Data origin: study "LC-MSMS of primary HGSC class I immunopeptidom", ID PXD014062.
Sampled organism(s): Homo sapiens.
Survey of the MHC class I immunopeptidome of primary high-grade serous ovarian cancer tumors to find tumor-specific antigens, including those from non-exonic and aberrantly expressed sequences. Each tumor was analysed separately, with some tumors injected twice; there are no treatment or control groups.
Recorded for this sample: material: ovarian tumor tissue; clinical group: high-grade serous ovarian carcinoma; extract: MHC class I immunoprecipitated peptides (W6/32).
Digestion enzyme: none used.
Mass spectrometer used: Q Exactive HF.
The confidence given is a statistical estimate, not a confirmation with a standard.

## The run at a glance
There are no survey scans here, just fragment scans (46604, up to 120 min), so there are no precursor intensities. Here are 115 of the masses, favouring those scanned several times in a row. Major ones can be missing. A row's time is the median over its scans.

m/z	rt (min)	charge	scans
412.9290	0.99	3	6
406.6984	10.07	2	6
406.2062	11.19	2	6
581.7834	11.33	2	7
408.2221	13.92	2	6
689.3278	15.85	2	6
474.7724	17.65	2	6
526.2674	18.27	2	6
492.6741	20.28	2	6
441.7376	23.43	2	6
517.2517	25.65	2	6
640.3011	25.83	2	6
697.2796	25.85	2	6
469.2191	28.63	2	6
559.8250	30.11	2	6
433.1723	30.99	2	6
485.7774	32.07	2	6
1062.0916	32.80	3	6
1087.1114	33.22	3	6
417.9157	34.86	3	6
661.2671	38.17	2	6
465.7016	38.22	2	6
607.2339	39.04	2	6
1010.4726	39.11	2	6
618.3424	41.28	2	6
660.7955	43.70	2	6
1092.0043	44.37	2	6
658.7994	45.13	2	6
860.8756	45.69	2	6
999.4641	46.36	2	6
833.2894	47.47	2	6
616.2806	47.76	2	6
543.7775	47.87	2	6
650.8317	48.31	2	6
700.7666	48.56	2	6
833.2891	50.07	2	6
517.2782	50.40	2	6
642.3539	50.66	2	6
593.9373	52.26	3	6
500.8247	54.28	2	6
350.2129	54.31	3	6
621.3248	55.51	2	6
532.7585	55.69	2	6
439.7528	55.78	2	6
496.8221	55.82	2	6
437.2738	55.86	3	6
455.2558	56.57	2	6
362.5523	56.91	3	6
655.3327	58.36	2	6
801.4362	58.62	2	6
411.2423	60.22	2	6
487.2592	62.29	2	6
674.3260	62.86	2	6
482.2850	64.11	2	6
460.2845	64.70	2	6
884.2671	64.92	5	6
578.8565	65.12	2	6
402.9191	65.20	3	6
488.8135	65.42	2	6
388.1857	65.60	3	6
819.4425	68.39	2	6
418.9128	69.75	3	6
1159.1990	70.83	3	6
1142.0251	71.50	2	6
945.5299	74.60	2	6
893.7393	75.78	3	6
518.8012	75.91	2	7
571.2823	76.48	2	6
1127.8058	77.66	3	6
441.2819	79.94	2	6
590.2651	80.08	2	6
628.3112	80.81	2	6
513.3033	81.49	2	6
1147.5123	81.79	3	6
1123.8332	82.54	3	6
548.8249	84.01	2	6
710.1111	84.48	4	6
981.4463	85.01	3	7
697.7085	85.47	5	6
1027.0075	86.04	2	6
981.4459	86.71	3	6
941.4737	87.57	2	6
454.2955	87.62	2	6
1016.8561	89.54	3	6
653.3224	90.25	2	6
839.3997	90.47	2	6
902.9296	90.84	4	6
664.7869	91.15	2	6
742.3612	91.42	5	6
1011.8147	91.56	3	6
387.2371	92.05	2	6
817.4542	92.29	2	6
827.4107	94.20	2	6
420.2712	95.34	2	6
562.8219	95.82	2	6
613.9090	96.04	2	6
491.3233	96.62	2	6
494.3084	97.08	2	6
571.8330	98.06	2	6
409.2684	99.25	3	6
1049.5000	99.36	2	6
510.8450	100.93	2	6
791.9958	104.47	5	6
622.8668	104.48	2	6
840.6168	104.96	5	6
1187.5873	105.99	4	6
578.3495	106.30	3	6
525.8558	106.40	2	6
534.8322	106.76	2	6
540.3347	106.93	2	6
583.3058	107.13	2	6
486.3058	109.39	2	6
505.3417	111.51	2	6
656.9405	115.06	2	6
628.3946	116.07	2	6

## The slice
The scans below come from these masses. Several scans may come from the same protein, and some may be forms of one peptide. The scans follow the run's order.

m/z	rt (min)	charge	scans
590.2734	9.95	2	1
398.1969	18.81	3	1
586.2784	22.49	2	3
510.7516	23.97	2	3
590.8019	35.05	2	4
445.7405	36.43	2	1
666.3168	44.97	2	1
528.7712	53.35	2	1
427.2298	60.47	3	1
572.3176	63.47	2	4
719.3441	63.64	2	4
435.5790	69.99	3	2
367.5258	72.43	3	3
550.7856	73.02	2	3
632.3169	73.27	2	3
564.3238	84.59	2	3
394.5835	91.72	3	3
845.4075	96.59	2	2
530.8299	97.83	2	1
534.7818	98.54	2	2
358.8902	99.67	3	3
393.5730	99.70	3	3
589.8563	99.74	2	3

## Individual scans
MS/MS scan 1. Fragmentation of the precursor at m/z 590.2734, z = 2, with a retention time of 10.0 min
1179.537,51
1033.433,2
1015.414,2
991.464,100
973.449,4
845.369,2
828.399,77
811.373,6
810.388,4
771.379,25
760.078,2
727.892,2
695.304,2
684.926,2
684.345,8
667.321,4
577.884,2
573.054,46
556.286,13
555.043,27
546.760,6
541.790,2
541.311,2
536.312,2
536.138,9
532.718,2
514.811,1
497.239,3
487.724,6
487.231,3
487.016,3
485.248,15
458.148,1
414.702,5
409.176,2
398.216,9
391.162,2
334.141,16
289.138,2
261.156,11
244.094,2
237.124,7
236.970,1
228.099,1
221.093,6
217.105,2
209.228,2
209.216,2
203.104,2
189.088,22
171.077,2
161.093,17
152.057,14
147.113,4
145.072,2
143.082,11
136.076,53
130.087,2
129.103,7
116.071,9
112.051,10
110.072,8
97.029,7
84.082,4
Identified fragments: [(147.113, "y1"), (261.156, "y2"), (398.216, "y3"), (485.248, "y4"), (556.286, "y5"), (684.345, "y6"), (771.379, "y7"), (828.399, "y8"), (414.702, "y8²⁺"), (991.464, "y9"), (546.760, "y10²⁺"), (189.088, "b2"), (409.176, "b4"), (695.304, "b7"), (1033.433, "b10"), (129.103, "y1-H2O"), (130.087, "y1-NH3"), (667.321, "y6-NH3"), (810.388, "y8-H2O"), (811.373, "y8-NH3"), (973.449, "y9-H2O"), (487.231, "y9-H2O²⁺"), (487.724, "y9-NH3²⁺"), (171.077, "b2-H2O"), (334.141, "b3-H2O"), (391.162, "b4-H2O"), (161.093, "a2"), (1179.537, "parent"), (221.093, "int YG"), (84.082, "immonium K-NH3"), (110.072, "immonium H"), (136.076, "immonium Y")]
ID: STYGSQASHNK, probability 0.99
Protein: Forkhead box protein O1 (FOXO1, Q12778)

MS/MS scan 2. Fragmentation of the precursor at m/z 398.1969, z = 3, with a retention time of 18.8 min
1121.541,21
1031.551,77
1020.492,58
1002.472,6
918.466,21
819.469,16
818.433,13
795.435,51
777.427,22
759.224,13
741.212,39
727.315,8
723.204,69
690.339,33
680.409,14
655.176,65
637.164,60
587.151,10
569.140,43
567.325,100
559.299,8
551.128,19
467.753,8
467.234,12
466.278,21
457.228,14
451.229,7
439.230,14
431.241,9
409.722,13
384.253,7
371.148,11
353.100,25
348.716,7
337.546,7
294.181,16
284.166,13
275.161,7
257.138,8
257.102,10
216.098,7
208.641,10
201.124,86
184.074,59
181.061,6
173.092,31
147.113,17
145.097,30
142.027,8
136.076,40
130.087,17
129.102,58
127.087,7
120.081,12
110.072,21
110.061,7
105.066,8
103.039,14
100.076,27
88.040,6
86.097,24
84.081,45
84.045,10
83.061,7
Identified fragments: [(147.113, "y1"), (294.181, "y2"), (431.241, "y3"), (559.299, "y4"), (690.339, "y5"), (818.433, "y6"), (409.722, "y6²⁺"), (467.234, "y7²⁺"), (1020.492, "y8"), (1121.541, "y9"), (173.092, "b2"), (129.102, "y1-H2O"), (130.087, "y1-NH3"), (145.097, "a2"), (84.045, "immonium Q-NH3"), (84.081, "immonium K-NH3"), (88.040, "immonium D"), (110.072, "immonium H"), (120.081, "immonium F")]
ID: ATSDKMQHFK, probability 0.99
Protein: Zinc finger protein 644 (ZNF644, Q9H582)

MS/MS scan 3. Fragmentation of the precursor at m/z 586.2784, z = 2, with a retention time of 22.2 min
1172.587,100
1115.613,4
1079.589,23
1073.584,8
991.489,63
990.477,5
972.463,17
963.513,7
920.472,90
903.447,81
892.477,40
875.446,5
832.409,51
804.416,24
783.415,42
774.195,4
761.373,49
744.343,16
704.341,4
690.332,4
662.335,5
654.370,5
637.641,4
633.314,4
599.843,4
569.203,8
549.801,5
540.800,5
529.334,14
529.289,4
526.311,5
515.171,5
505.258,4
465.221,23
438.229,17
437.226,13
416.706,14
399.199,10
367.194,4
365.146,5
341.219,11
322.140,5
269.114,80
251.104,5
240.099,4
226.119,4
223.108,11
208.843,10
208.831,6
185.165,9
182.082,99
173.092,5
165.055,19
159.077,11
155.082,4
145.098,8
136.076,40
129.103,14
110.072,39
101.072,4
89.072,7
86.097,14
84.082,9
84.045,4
Identified fragments: [(182.082, "y1"), (269.114, "y2"), (972.463, "y9"), (465.221, "b4"), (690.332, "b6"), (761.373, "b7"), (832.409, "b8"), (416.706, "b8²⁺"), (903.447, "b9"), (990.477, "b10"), (251.104, "y2-H2O"), (322.140, "y3-H2O"), (744.343, "b7-NH3"), (437.226, "a4"), (662.335, "a6"), (804.416, "a8"), (875.446, "a9"), (159.077, "int AS"), (226.119, "int PQ"), (84.045, "immonium Q-NH3"), (101.072, "immonium Q"), (110.072, "immonium H"), (136.076, "immonium Y")]
ID: AQQHPQAAASY, probability 0.99
Protein: RNA-binding protein 14 (RBM14, Q96PK6)
Further peaks fit a co-eluting peptide: RQLQQEHAY/2 at m/z 586.79, with b4 526.311, b5 654.370, b6 783.415, b7 920.472

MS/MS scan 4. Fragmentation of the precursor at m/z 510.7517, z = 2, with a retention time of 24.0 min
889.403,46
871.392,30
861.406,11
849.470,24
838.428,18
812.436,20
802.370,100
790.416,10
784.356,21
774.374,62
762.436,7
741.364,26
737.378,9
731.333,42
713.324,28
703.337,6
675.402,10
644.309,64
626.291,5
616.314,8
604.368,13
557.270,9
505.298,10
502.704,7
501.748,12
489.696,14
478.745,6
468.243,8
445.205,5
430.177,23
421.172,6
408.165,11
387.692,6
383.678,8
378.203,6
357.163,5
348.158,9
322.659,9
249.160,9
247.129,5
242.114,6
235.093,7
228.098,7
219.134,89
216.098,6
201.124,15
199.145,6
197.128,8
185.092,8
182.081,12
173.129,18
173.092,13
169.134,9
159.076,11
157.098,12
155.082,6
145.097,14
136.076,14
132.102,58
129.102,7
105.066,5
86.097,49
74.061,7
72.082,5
Identified fragments: [(132.102, "y1"), (219.134, "y2"), (185.092, "b2"), (557.270, "b5"), (731.333, "b7"), (802.370, "b8"), (889.403, "b9"), (445.205, "b9²⁺"), (201.124, "y2-H2O"), (626.291, "b6-H2O"), (713.324, "b7-H2O"), (357.163, "b7-H2O²⁺"), (784.356, "b8-H2O"), (871.392, "b9-H2O"), (157.098, "a2"), (703.337, "a7"), (774.374, "a8"), (861.406, "a9"), (501.748, "parent-H2O²⁺"), (159.076, "int SA"), (86.097, "immonium L/I")]
ID: SPRESSSASL, probability 0.99
Protein: 5'-3' exoribonuclease 1 (XRN1, Q8IZH2)

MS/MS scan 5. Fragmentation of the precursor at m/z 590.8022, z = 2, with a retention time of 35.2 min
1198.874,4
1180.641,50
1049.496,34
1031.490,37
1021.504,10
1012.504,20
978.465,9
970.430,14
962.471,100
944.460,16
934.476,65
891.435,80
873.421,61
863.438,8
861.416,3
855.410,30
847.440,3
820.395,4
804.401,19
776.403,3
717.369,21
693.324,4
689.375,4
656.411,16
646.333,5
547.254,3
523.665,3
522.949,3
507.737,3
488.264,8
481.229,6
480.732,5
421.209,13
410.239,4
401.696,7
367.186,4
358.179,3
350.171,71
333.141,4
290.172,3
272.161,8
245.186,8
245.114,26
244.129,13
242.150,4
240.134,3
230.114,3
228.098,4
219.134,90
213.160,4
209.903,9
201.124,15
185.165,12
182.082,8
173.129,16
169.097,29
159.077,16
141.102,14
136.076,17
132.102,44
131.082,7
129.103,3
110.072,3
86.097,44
Identified fragments: [(132.102, "y1"), (219.134, "y2"), (290.172, "y3"), (1012.504, "y9"), (169.097, "b2"), (488.264, "b4"), (717.369, "b6"), (804.401, "b7"), (891.435, "b8"), (962.471, "b9"), (1049.496, "b10"), (201.124, "y2-H2O"), (272.161, "y3-H2O"), (873.421, "b8-H2O"), (944.460, "b9-H2O"), (1031.490, "b10-H2O"), (141.102, "a2"), (689.375, "a6"), (776.403, "a7"), (863.438, "a8"), (934.476, "a9"), (1021.504, "a10"), (131.082, "int SA-CO"), (159.077, "int SA"), (230.114, "int TQ"), (333.141, "int SSAS"), (646.333, "int PYRTQ"), (86.097, "immonium L/I"), (136.076, "immonium Y")]
ID: APYRTQSSASL, probability 0.99
Protein: RNA-binding protein 14 (RBM14, Q96PK6)

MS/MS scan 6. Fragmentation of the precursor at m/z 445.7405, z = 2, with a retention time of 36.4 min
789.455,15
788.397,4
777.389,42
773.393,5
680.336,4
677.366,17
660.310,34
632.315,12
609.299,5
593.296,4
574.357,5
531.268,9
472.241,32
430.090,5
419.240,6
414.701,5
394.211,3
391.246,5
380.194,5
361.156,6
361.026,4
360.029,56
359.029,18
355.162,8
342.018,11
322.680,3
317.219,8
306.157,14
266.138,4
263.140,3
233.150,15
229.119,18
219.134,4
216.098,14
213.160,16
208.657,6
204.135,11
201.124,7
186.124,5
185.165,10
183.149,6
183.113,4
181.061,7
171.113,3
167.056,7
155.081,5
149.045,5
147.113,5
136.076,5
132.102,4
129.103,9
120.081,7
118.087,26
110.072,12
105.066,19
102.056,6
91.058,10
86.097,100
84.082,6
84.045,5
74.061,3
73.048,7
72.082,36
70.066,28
Identified fragments: [(118.087, "y1"), (472.241, "y5"), (609.299, "y6"), (680.336, "y7"), (777.389, "y8"), (419.240, "b4"), (322.680, "b7²⁺"), (773.393, "b8"), (229.119, "y2-H2O"), (380.194, "y8-H2O²⁺"), (183.149, "a2"), (391.246, "a4"), (155.081, "int PG"), (306.157, "int PAH"), (355.162, "int PGAE"), (531.268, "int PAHPGA"), (70.066, "immonium P"), (72.082, "immonium V"), (84.045, "immonium E-H2O"), (86.097, "immonium L/I"), (102.056, "immonium E"), (110.072, "immonium H")]
ID: LPAHPGAEV, probability 0.99
Protein: Butyrophilin subfamily 3 member A3 (BTN3A3, O00478)

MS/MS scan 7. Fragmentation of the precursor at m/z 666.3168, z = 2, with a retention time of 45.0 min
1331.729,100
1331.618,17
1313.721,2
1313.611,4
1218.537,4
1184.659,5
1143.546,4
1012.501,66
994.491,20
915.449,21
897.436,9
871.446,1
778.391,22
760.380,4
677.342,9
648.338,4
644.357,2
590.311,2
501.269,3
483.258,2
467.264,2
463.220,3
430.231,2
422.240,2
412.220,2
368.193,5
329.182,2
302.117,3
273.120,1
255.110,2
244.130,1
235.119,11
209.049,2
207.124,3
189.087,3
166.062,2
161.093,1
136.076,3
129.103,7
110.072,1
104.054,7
Identified fragments: [(590.311, "y5"), (677.342, "y6"), (778.391, "y7"), (915.449, "y8"), (1012.501, "y9"), (1143.546, "y10"), (189.087, "b2"), (760.380, "y7-H2O"), (897.436, "y8-H2O"), (994.491, "y9-H2O"), (302.117, "b3-H2O"), (161.093, "a2"), (1331.618, "parent"), (207.124, "int PH-CO"), (235.119, "int PH"), (104.054, "immonium M"), (110.072, "immonium H")]
ID: STMPHTSGMNRL, probability 0.99
Protein: Forkhead box protein O1 (FOXO1, Q12778)

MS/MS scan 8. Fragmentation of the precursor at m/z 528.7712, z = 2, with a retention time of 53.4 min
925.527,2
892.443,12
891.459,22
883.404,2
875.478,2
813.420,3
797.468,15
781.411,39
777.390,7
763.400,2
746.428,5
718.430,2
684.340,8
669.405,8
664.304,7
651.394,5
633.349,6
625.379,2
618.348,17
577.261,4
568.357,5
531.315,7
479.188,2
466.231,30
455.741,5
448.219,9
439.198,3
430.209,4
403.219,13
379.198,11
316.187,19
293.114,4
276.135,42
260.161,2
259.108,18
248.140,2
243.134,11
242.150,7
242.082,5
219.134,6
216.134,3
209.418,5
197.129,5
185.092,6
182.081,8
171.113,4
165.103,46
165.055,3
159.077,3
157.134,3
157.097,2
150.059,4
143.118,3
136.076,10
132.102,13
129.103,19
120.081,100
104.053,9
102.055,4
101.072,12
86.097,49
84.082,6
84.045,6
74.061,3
Identified fragments: [(132.102, "y1"), (219.134, "y2"), (316.187, "y3"), (403.219, "y4"), (531.315, "y5"), (618.348, "y6"), (781.411, "y7"), (276.135, "b2"), (439.198, "b3"), (763.400, "y7-H2O"), (891.459, "y8-H2O"), (892.443, "y8-NH3"), (259.108, "b2-NH3"), (248.140, "a2"), (157.097, "int SP-CO"), (185.092, "int SP"), (216.134, "int SK"), (379.198, "int YSK"), (466.231, "int YSKS"), (84.045, "immonium Q-NH3"), (84.082, "immonium K-NH3"), (86.097, "immonium L/I"), (101.072, "immonium Q"), (120.081, "immonium F"), (136.076, "immonium Y")]
ID: FQYSKSPSL, probability 0.99
Protein: Centrosomal protein of 95 kDa (CEP95, Q96GE4)

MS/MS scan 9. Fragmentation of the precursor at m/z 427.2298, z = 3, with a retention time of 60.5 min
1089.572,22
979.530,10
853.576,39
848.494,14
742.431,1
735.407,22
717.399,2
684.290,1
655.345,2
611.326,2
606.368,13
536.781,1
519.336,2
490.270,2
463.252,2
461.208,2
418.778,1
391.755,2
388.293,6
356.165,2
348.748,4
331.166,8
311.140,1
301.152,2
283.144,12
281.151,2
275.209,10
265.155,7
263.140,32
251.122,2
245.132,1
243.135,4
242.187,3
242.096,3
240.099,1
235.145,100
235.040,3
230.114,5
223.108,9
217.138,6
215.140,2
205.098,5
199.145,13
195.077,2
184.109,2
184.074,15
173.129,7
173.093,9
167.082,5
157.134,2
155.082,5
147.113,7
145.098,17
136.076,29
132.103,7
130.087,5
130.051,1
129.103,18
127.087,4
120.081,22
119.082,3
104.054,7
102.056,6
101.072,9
Identified fragments: [(147.113, "y1"), (275.209, "y2"), (388.293, "y3"), (519.336, "y4"), (606.368, "y5"), (735.407, "y6"), (848.494, "y7"), (979.530, "y8"), (490.270, "y8²⁺"), (173.093, "b2"), (301.152, "b3"), (129.103, "y1-H2O"), (130.087, "y1-NH3"), (717.399, "y6-H2O"), (155.082, "b2-H2O"), (283.144, "b3-H2O"), (145.098, "a2"), (461.208, "int MLES"), (101.072, "immonium Q"), (102.056, "immonium E"), (104.054, "immonium M")]
ID: ATQMLESMIKK, probability 0.99
Protein: Pyruvate kinase PKM (PKM, P14618)

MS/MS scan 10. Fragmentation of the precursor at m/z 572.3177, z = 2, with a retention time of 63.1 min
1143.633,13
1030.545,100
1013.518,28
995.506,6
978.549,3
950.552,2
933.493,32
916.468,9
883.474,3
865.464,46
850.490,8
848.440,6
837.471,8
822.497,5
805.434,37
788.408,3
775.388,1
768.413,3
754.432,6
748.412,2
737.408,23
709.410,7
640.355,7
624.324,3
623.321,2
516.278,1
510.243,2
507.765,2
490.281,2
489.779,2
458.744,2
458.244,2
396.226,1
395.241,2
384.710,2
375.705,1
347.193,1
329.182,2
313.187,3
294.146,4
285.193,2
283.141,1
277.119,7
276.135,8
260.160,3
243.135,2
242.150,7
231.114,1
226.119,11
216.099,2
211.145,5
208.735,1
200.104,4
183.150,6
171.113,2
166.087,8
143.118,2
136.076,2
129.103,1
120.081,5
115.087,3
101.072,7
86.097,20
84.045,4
Identified fragments: [(166.087, "y1"), (294.146, "y2"), (748.412, "y7"), (805.434, "y8"), (933.493, "y9"), (1030.545, "y10"), (211.145, "b2"), (396.226, "b4"), (737.408, "b8"), (850.490, "b9"), (978.549, "b10"), (489.779, "b10²⁺"), (276.135, "y2-H2O"), (277.119, "y2-NH3"), (788.408, "y8-NH3"), (916.468, "y9-NH3"), (1013.518, "y10-NH3"), (183.150, "a2"), (709.410, "a8"), (822.497, "a9"), (950.552, "a10"), (1143.633, "parent"), (226.119, "int PQ"), (242.150, "int IQ"), (283.141, "int PQG"), (313.187, "int AIQ"), (84.045, "immonium Q-NH3"), (86.097, "immonium L/I"), (101.072, "immonium Q"), (120.081, "immonium F")]
ID: IPQGGRGAIQF, probability 0.99
Protein: Protein transport protein Sec23B (SEC23B, Q15437) (or a close relative)

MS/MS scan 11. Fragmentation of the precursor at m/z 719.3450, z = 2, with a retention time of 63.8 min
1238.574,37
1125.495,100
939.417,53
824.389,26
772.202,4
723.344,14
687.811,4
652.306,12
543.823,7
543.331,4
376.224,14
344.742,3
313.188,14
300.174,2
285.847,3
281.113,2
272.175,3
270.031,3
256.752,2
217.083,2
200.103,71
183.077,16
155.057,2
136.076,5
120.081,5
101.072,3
Identified fragments: [(652.306, "y5"), (723.344, "y6"), (824.389, "y7"), (939.417, "y8"), (1125.495, "y9"), (1238.574, "y10"), (200.103, "b2"), (313.188, "b3"), (183.077, "b2-NH3"), (217.083, "int DT"), (272.175, "int IW-CO"), (300.174, "int IW"), (101.072, "immonium Q"), (136.076, "immonium Y")]
ID: AQIWDTAGQERY, probability 0.99
Protein: Ras-related protein Rab-11A (RAB11A, P62491) (or a close relative)

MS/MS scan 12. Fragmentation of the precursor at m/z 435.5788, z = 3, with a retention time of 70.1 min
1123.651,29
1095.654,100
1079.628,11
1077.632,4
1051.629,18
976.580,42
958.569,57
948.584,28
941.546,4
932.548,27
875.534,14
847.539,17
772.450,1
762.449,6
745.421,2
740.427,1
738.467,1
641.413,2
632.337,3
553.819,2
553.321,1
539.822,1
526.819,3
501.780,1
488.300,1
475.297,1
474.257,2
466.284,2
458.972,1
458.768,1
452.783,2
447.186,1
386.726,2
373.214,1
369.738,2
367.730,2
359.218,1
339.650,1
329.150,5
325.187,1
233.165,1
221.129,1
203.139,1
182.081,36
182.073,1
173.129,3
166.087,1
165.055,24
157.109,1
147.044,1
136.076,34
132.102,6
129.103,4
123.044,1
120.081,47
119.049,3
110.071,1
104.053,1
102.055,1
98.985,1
Identified fragments: [(182.081, "y1"), (329.150, "y2"), (325.187, "b5²⁺"), (762.449, "b6"), (875.534, "b7"), (976.580, "b8"), (1123.651, "b9"), (501.780, "y8-H2O²⁺"), (632.337, "b5-NH3"), (745.421, "b6-NH3"), (373.214, "b6-NH3²⁺"), (958.569, "b8-H2O"), (553.321, "b9-H2O²⁺"), (553.819, "b9-NH3²⁺"), (847.539, "a7"), (948.584, "a8"), (1095.654, "a9"), (110.071, "immonium H"), (120.081, "immonium F"), (136.076, "immonium Y")]
ID: RQHRALLTFY, probability 0.99
Protein: Importin-11 (IPO11, Q9UI26)

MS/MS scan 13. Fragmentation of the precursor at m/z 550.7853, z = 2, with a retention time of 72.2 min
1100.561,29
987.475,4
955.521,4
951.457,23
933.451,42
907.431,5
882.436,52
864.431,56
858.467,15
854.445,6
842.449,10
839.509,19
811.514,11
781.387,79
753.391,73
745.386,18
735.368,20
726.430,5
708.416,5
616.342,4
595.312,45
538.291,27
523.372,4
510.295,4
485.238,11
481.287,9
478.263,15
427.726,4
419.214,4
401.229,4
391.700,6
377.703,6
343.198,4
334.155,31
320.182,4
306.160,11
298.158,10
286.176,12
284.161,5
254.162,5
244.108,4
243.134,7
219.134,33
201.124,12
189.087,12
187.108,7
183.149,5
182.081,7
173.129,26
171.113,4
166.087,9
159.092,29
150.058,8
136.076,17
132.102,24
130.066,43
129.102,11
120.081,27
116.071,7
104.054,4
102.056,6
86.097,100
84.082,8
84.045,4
Identified fragments: [(132.102, "y1"), (219.134, "y2"), (320.182, "y3"), (254.162, "b2"), (401.229, "b3"), (538.291, "b4"), (595.312, "b5"), (298.158, "b5²⁺"), (781.387, "b6"), (882.436, "b7"), (485.238, "b8²⁺"), (201.124, "y2-H2O"), (864.431, "b7-H2O"), (951.457, "b8-H2O"), (510.295, "a4"), (753.391, "a6"), (854.445, "a7"), (1100.561, "parent"), (189.087, "int TS"), (244.108, "int GW"), (86.097, "immonium L/I"), (120.081, "immonium F"), (159.092, "immonium W")]
ID: RPFHGWTSL, probability 0.99
Protein: Mannosyl-oligosaccharide glucosidase (MOGS, Q13724)

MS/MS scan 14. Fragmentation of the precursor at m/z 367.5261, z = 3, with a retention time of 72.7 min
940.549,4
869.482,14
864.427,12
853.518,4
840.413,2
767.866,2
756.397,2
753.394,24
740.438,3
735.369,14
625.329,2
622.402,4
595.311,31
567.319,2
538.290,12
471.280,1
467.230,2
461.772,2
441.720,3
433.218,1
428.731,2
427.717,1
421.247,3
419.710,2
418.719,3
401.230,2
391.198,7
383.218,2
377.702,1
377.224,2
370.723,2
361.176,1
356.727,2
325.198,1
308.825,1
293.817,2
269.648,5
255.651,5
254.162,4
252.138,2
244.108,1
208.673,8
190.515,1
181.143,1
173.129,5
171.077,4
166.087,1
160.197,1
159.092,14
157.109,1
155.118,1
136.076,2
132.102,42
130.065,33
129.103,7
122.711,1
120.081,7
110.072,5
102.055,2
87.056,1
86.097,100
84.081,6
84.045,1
The same neutral mass as scan 13, in a different charge state. Shared peaks include that scan's b2, b3, b4, b5 and y1.
Identified fragments: [(132.102, "y1"), (254.162, "b2"), (401.230, "b3"), (538.290, "b4"), (269.648, "b4²⁺"), (595.311, "b5"), (391.198, "b6²⁺"), (441.720, "b7²⁺"), (383.218, "b3-H2O"), (864.427, "b7-H2O"), (567.319, "a5"), (244.108, "int GW"), (86.097, "immonium L/I"), (110.072, "immonium H"), (120.081, "immonium F"), (159.092, "immonium W")]
ID: RPFHGWTSL, probability 0.99
Protein: Mannosyl-oligosaccharide glucosidase (MOGS, Q13724)

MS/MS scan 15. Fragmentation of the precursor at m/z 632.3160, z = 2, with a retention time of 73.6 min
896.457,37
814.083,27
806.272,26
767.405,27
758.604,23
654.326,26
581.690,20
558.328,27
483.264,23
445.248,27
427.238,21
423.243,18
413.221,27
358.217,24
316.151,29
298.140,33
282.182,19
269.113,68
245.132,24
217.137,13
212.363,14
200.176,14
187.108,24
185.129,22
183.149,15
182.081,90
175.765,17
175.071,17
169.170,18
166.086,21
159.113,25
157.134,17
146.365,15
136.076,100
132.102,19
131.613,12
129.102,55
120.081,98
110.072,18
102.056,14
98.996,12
Identified fragments: [(182.081, "y1"), (269.113, "y2"), (654.326, "b5"), (767.405, "b6"), (896.457, "b7"), (298.140, "int EVS-H2O"), (316.151, "int EVS"), (102.056, "immonium E"), (136.076, "immonium Y")]
ID: KQYYALEVSY, probability 0.99
Protein: COP9 signalosome complex subunit 5 (COPS5, Q92905)

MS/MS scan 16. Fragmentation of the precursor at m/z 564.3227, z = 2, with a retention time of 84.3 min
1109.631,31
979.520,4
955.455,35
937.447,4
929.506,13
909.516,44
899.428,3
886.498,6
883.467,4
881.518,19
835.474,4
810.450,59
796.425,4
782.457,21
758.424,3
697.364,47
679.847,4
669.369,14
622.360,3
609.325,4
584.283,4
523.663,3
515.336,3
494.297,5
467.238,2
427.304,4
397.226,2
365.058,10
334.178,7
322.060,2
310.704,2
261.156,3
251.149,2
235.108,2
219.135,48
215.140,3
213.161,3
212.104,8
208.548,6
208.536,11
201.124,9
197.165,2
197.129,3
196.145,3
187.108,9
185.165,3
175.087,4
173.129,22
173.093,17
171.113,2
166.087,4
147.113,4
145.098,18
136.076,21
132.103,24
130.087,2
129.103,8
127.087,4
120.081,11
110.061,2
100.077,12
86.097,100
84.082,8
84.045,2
Identified fragments: no ion series assigned
ID: not identified

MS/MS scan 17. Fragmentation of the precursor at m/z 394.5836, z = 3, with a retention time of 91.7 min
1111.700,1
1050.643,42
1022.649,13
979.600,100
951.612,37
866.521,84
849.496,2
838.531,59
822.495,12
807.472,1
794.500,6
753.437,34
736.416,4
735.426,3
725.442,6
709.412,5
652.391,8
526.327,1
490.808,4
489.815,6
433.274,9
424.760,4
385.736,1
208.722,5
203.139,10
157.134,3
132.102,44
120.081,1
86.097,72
Identified fragments: [(132.102, "y1"), (203.139, "y2"), (652.391, "b5"), (753.437, "b6"), (866.521, "b7"), (979.600, "b8"), (1050.643, "b9"), (735.426, "b6-H2O"), (736.416, "b6-NH3"), (849.496, "b7-NH3"), (424.760, "b7-H2O²⁺"), (725.442, "a6"), (838.531, "a7"), (951.612, "a8"), (1022.649, "a9"), (86.097, "immonium L/I")]
ID: RPRLETILAL, probability 0.99
Protein: Lysine-specific demethylase 5C (KDM5C, P41229) (or a close relative)

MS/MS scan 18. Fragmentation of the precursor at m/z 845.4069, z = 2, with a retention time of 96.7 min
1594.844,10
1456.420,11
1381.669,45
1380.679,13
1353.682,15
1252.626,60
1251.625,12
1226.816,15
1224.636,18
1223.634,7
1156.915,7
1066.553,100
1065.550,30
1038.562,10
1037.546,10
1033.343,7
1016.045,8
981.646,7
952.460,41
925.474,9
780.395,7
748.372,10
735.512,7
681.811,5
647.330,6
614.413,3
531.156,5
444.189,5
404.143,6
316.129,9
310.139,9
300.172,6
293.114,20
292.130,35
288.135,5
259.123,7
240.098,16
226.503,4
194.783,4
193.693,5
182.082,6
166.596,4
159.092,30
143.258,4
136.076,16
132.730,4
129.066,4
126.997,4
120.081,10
Identified fragments: [(182.082, "y1"), (310.139, "y2"), (647.330, "b5"), (748.372, "b6"), (952.460, "b8"), (1065.550, "b9"), (1251.625, "b10"), (1380.679, "b11"), (292.130, "y2-H2O"), (293.114, "y2-NH3"), (1037.546, "a9"), (1223.634, "a10"), (444.189, "int WEQ"), (120.081, "immonium F"), (136.076, "immonium Y"), (159.092, "immonium W")]
ID: RQYQATGFLWEQY, probability 0.99
Protein: Mannosyl-oligosaccharide glucosidase (MOGS, Q13724)

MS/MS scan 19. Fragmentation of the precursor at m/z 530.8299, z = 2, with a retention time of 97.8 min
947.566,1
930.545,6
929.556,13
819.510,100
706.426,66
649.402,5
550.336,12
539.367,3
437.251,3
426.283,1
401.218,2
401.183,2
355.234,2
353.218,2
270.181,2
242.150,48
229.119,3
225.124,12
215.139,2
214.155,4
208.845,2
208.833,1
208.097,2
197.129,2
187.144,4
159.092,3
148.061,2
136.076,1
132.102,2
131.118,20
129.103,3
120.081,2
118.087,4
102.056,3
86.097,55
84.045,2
Identified fragments: [(437.251, "y3"), (550.336, "y4"), (649.402, "y5"), (706.426, "y6"), (819.510, "y7"), (947.566, "y8"), (242.150, "b2"), (355.234, "b3"), (930.545, "y8-NH3"), (225.124, "b2-NH3"), (214.155, "a2"), (270.181, "int IGV"), (426.283, "int GVIR"), (84.045, "immonium Q-NH3"), (86.097, "immonium L/I"), (136.076, "immonium Y")]
ID: LQIGVIRVY, probability 0.99
Protein: Meiotic recombination protein REC8 homolog (REC8, O95072)

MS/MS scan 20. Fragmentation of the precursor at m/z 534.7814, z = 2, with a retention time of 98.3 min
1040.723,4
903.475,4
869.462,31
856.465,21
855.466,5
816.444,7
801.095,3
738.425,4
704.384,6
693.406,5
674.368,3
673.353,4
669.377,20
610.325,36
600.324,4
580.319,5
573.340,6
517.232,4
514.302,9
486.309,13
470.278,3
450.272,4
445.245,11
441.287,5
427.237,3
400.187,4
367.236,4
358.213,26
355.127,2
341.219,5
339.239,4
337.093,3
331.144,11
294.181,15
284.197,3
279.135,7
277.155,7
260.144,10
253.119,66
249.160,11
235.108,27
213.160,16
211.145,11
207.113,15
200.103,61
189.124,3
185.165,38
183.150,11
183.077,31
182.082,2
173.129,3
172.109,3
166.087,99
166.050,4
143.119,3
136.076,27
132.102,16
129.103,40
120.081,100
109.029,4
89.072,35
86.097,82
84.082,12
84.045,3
Identified fragments: [(166.087, "y1"), (253.119, "y2"), (400.187, "y3"), (610.325, "y5"), (738.425, "y6"), (869.462, "y7"), (200.103, "b2"), (331.144, "b3"), (669.377, "b6"), (816.444, "b7"), (903.475, "b8"), (235.108, "y2-H2O"), (183.077, "b2-NH3"), (172.109, "a2"), (183.150, "int PI-CO"), (211.145, "int PI"), (260.144, "int MK"), (339.239, "int KPI"), (358.213, "int PIF"), (445.245, "int PIFS"), (470.278, "int MKPI"), (486.309, "int KPIF"), (84.045, "immonium Q-NH3"), (84.082, "immonium K-NH3"), (86.097, "immonium L/I"), (120.081, "immonium F")]
ID: AQMKPIFSF, probability 0.99
Protein: Glutamate-rich WD repeat-containing protein 1 (GRWD1, Q9BQ67)

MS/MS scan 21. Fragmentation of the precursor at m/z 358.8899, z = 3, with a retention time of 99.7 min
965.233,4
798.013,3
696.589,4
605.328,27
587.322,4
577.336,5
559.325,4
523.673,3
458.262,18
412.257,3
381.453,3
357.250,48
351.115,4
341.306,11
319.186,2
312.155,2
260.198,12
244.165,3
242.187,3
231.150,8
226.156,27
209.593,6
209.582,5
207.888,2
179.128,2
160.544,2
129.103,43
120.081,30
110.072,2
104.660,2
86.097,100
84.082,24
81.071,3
Identified fragments: [(260.198, "y2"), (357.250, "y3"), (179.128, "y3²⁺"), (242.187, "b2"), (458.262, "b4"), (605.328, "b5"), (587.322, "b5-H2O"), (577.336, "a5"), (226.156, "int PK"), (84.082, "immonium K-NH3"), (86.097, "immonium L/I"), (120.081, "immonium F")]
ID: KLTDFLPKL, probability 0.99
Protein: Ubiquitin carboxyl-terminal hydrolase 25 (USP25, Q9UHP3)

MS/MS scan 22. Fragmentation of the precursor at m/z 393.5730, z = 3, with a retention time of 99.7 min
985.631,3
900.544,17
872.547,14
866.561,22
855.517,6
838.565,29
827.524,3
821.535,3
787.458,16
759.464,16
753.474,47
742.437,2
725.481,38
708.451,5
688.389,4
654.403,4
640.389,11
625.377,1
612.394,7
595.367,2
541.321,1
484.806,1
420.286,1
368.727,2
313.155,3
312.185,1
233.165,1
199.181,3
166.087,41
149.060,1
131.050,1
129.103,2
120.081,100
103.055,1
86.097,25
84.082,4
Identified fragments: [(166.087, "y1"), (313.155, "y2"), (541.321, "b4"), (640.389, "b5"), (753.474, "b6"), (866.561, "b7"), (312.185, "b5-NH3²⁺"), (368.727, "b6-NH3²⁺"), (612.394, "a5"), (725.481, "a6"), (838.565, "a7"), (84.082, "immonium K-NH3"), (86.097, "immonium L/I"), (120.081, "immonium F")]
ID: KQRQVLIFF, probability 0.99
Protein: Protocadherin beta-2 (PCDHB2, Q9Y5E7)

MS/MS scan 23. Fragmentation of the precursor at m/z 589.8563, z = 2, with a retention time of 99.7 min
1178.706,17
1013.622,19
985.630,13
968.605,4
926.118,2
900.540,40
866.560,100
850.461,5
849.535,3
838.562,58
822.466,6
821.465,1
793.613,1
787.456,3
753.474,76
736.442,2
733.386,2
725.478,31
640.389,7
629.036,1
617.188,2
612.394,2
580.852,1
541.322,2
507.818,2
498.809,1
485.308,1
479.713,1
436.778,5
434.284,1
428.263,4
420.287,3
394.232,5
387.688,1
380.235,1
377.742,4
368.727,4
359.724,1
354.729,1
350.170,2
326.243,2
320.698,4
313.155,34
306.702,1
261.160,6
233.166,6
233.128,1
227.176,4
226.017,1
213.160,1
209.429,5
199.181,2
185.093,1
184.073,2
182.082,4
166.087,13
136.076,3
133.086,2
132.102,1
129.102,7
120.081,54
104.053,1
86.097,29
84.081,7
Same neutral mass as scan 22, in a different charge state and at about the same time. Shared peaks include scan 22's b4, b5, b6, b7, y1 and y2.
Identified fragments: [(166.087, "y1"), (313.155, "y2"), (541.322, "b4"), (640.389, "b5"), (320.698, "b5²⁺"), (753.474, "b6"), (866.560, "b7"), (1013.622, "b8"), (736.442, "b6-NH3"), (368.727, "b6-NH3²⁺"), (849.535, "b7-NH3"), (498.809, "b8-NH3²⁺"), (612.394, "a5"), (725.478, "a6"), (838.562, "a7"), (985.630, "a8"), (580.852, "parent-H2O²⁺"), (1178.706, "parent"), (199.181, "int LI-CO"), (213.160, "int VL"), (227.176, "int LI"), (233.166, "int IF-CO"), (261.160, "int IF"), (326.243, "int VLI"), (84.081, "immonium K-NH3"), (86.097, "immonium L/I"), (120.081, "immonium F")]
ID: KQRQVLIFF, probability 0.99
Protein: Protocadherin beta-2 (PCDHB2, Q9Y5E7)

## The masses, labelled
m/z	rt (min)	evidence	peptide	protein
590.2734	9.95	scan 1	STYGSQASHNK	FOXO1
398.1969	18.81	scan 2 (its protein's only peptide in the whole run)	ATSDKMQHFK	ZNF644 (rests on one peptide)
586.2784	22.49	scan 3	AQQHPQAAASY	RBM14
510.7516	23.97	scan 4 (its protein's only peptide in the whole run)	SPRESSSASL	XRN1 (rests on one peptide)
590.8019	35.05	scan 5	APYRTQSSASL	RBM14
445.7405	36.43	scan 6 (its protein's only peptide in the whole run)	LPAHPGAEV	BTN3A3 (rests on one peptide)
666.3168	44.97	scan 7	STMPHTSGMNRL	FOXO1
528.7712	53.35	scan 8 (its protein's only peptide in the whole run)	FQYSKSPSL	CEP95 (rests on one peptide)
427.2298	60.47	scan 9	ATQMLESMIKK	PKM
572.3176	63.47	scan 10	IPQGGRGAIQF	SEC23B (or a close relative)
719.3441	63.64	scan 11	AQIWDTAGQERY	RAB11A (or a close relative)
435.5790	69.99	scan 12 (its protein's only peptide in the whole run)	RQHRALLTFY	IPO11 (rests on one peptide)
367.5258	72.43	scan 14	RPFHGWTSL	MOGS
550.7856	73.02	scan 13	RPFHGWTSL	MOGS
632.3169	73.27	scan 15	KQYYALEVSY	COPS5
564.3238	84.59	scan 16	not assigned	-
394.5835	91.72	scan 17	RPRLETILAL	KDM5C (or a close relative)
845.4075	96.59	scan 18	RQYQATGFLWEQY	MOGS
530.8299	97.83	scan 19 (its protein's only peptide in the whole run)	LQIGVIRVY	REC8 (rests on one peptide)
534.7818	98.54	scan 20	AQMKPIFSF	GRWD1
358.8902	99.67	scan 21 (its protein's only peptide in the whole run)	KLTDFLPKL	USP25 (rests on one peptide)
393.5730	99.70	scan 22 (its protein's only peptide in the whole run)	KQRQVLIFF	PCDHB2 (rests on one peptide)
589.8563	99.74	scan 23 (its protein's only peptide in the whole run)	KQRQVLIFF	PCDHB2 (rests on one peptide)

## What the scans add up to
- Scans 1 and 7: 2 peptides of Forkhead box protein O1 (FOXO1, Q12778). These scans cover residues 505-515 and 544-555 of its 655 residues.
- Scans 3 and 5: 2 peptides of RNA-binding protein 14 (RBM14, Q96PK6). These scans cover residues 514-524 and 530-540 of its 669 residues.
- Scans 13, 14 and 18: 2 peptides of Mannosyl-oligosaccharide glucosidase (MOGS, Q13724). These scans cover residues 797-809 and 820-828 of its 837 residues.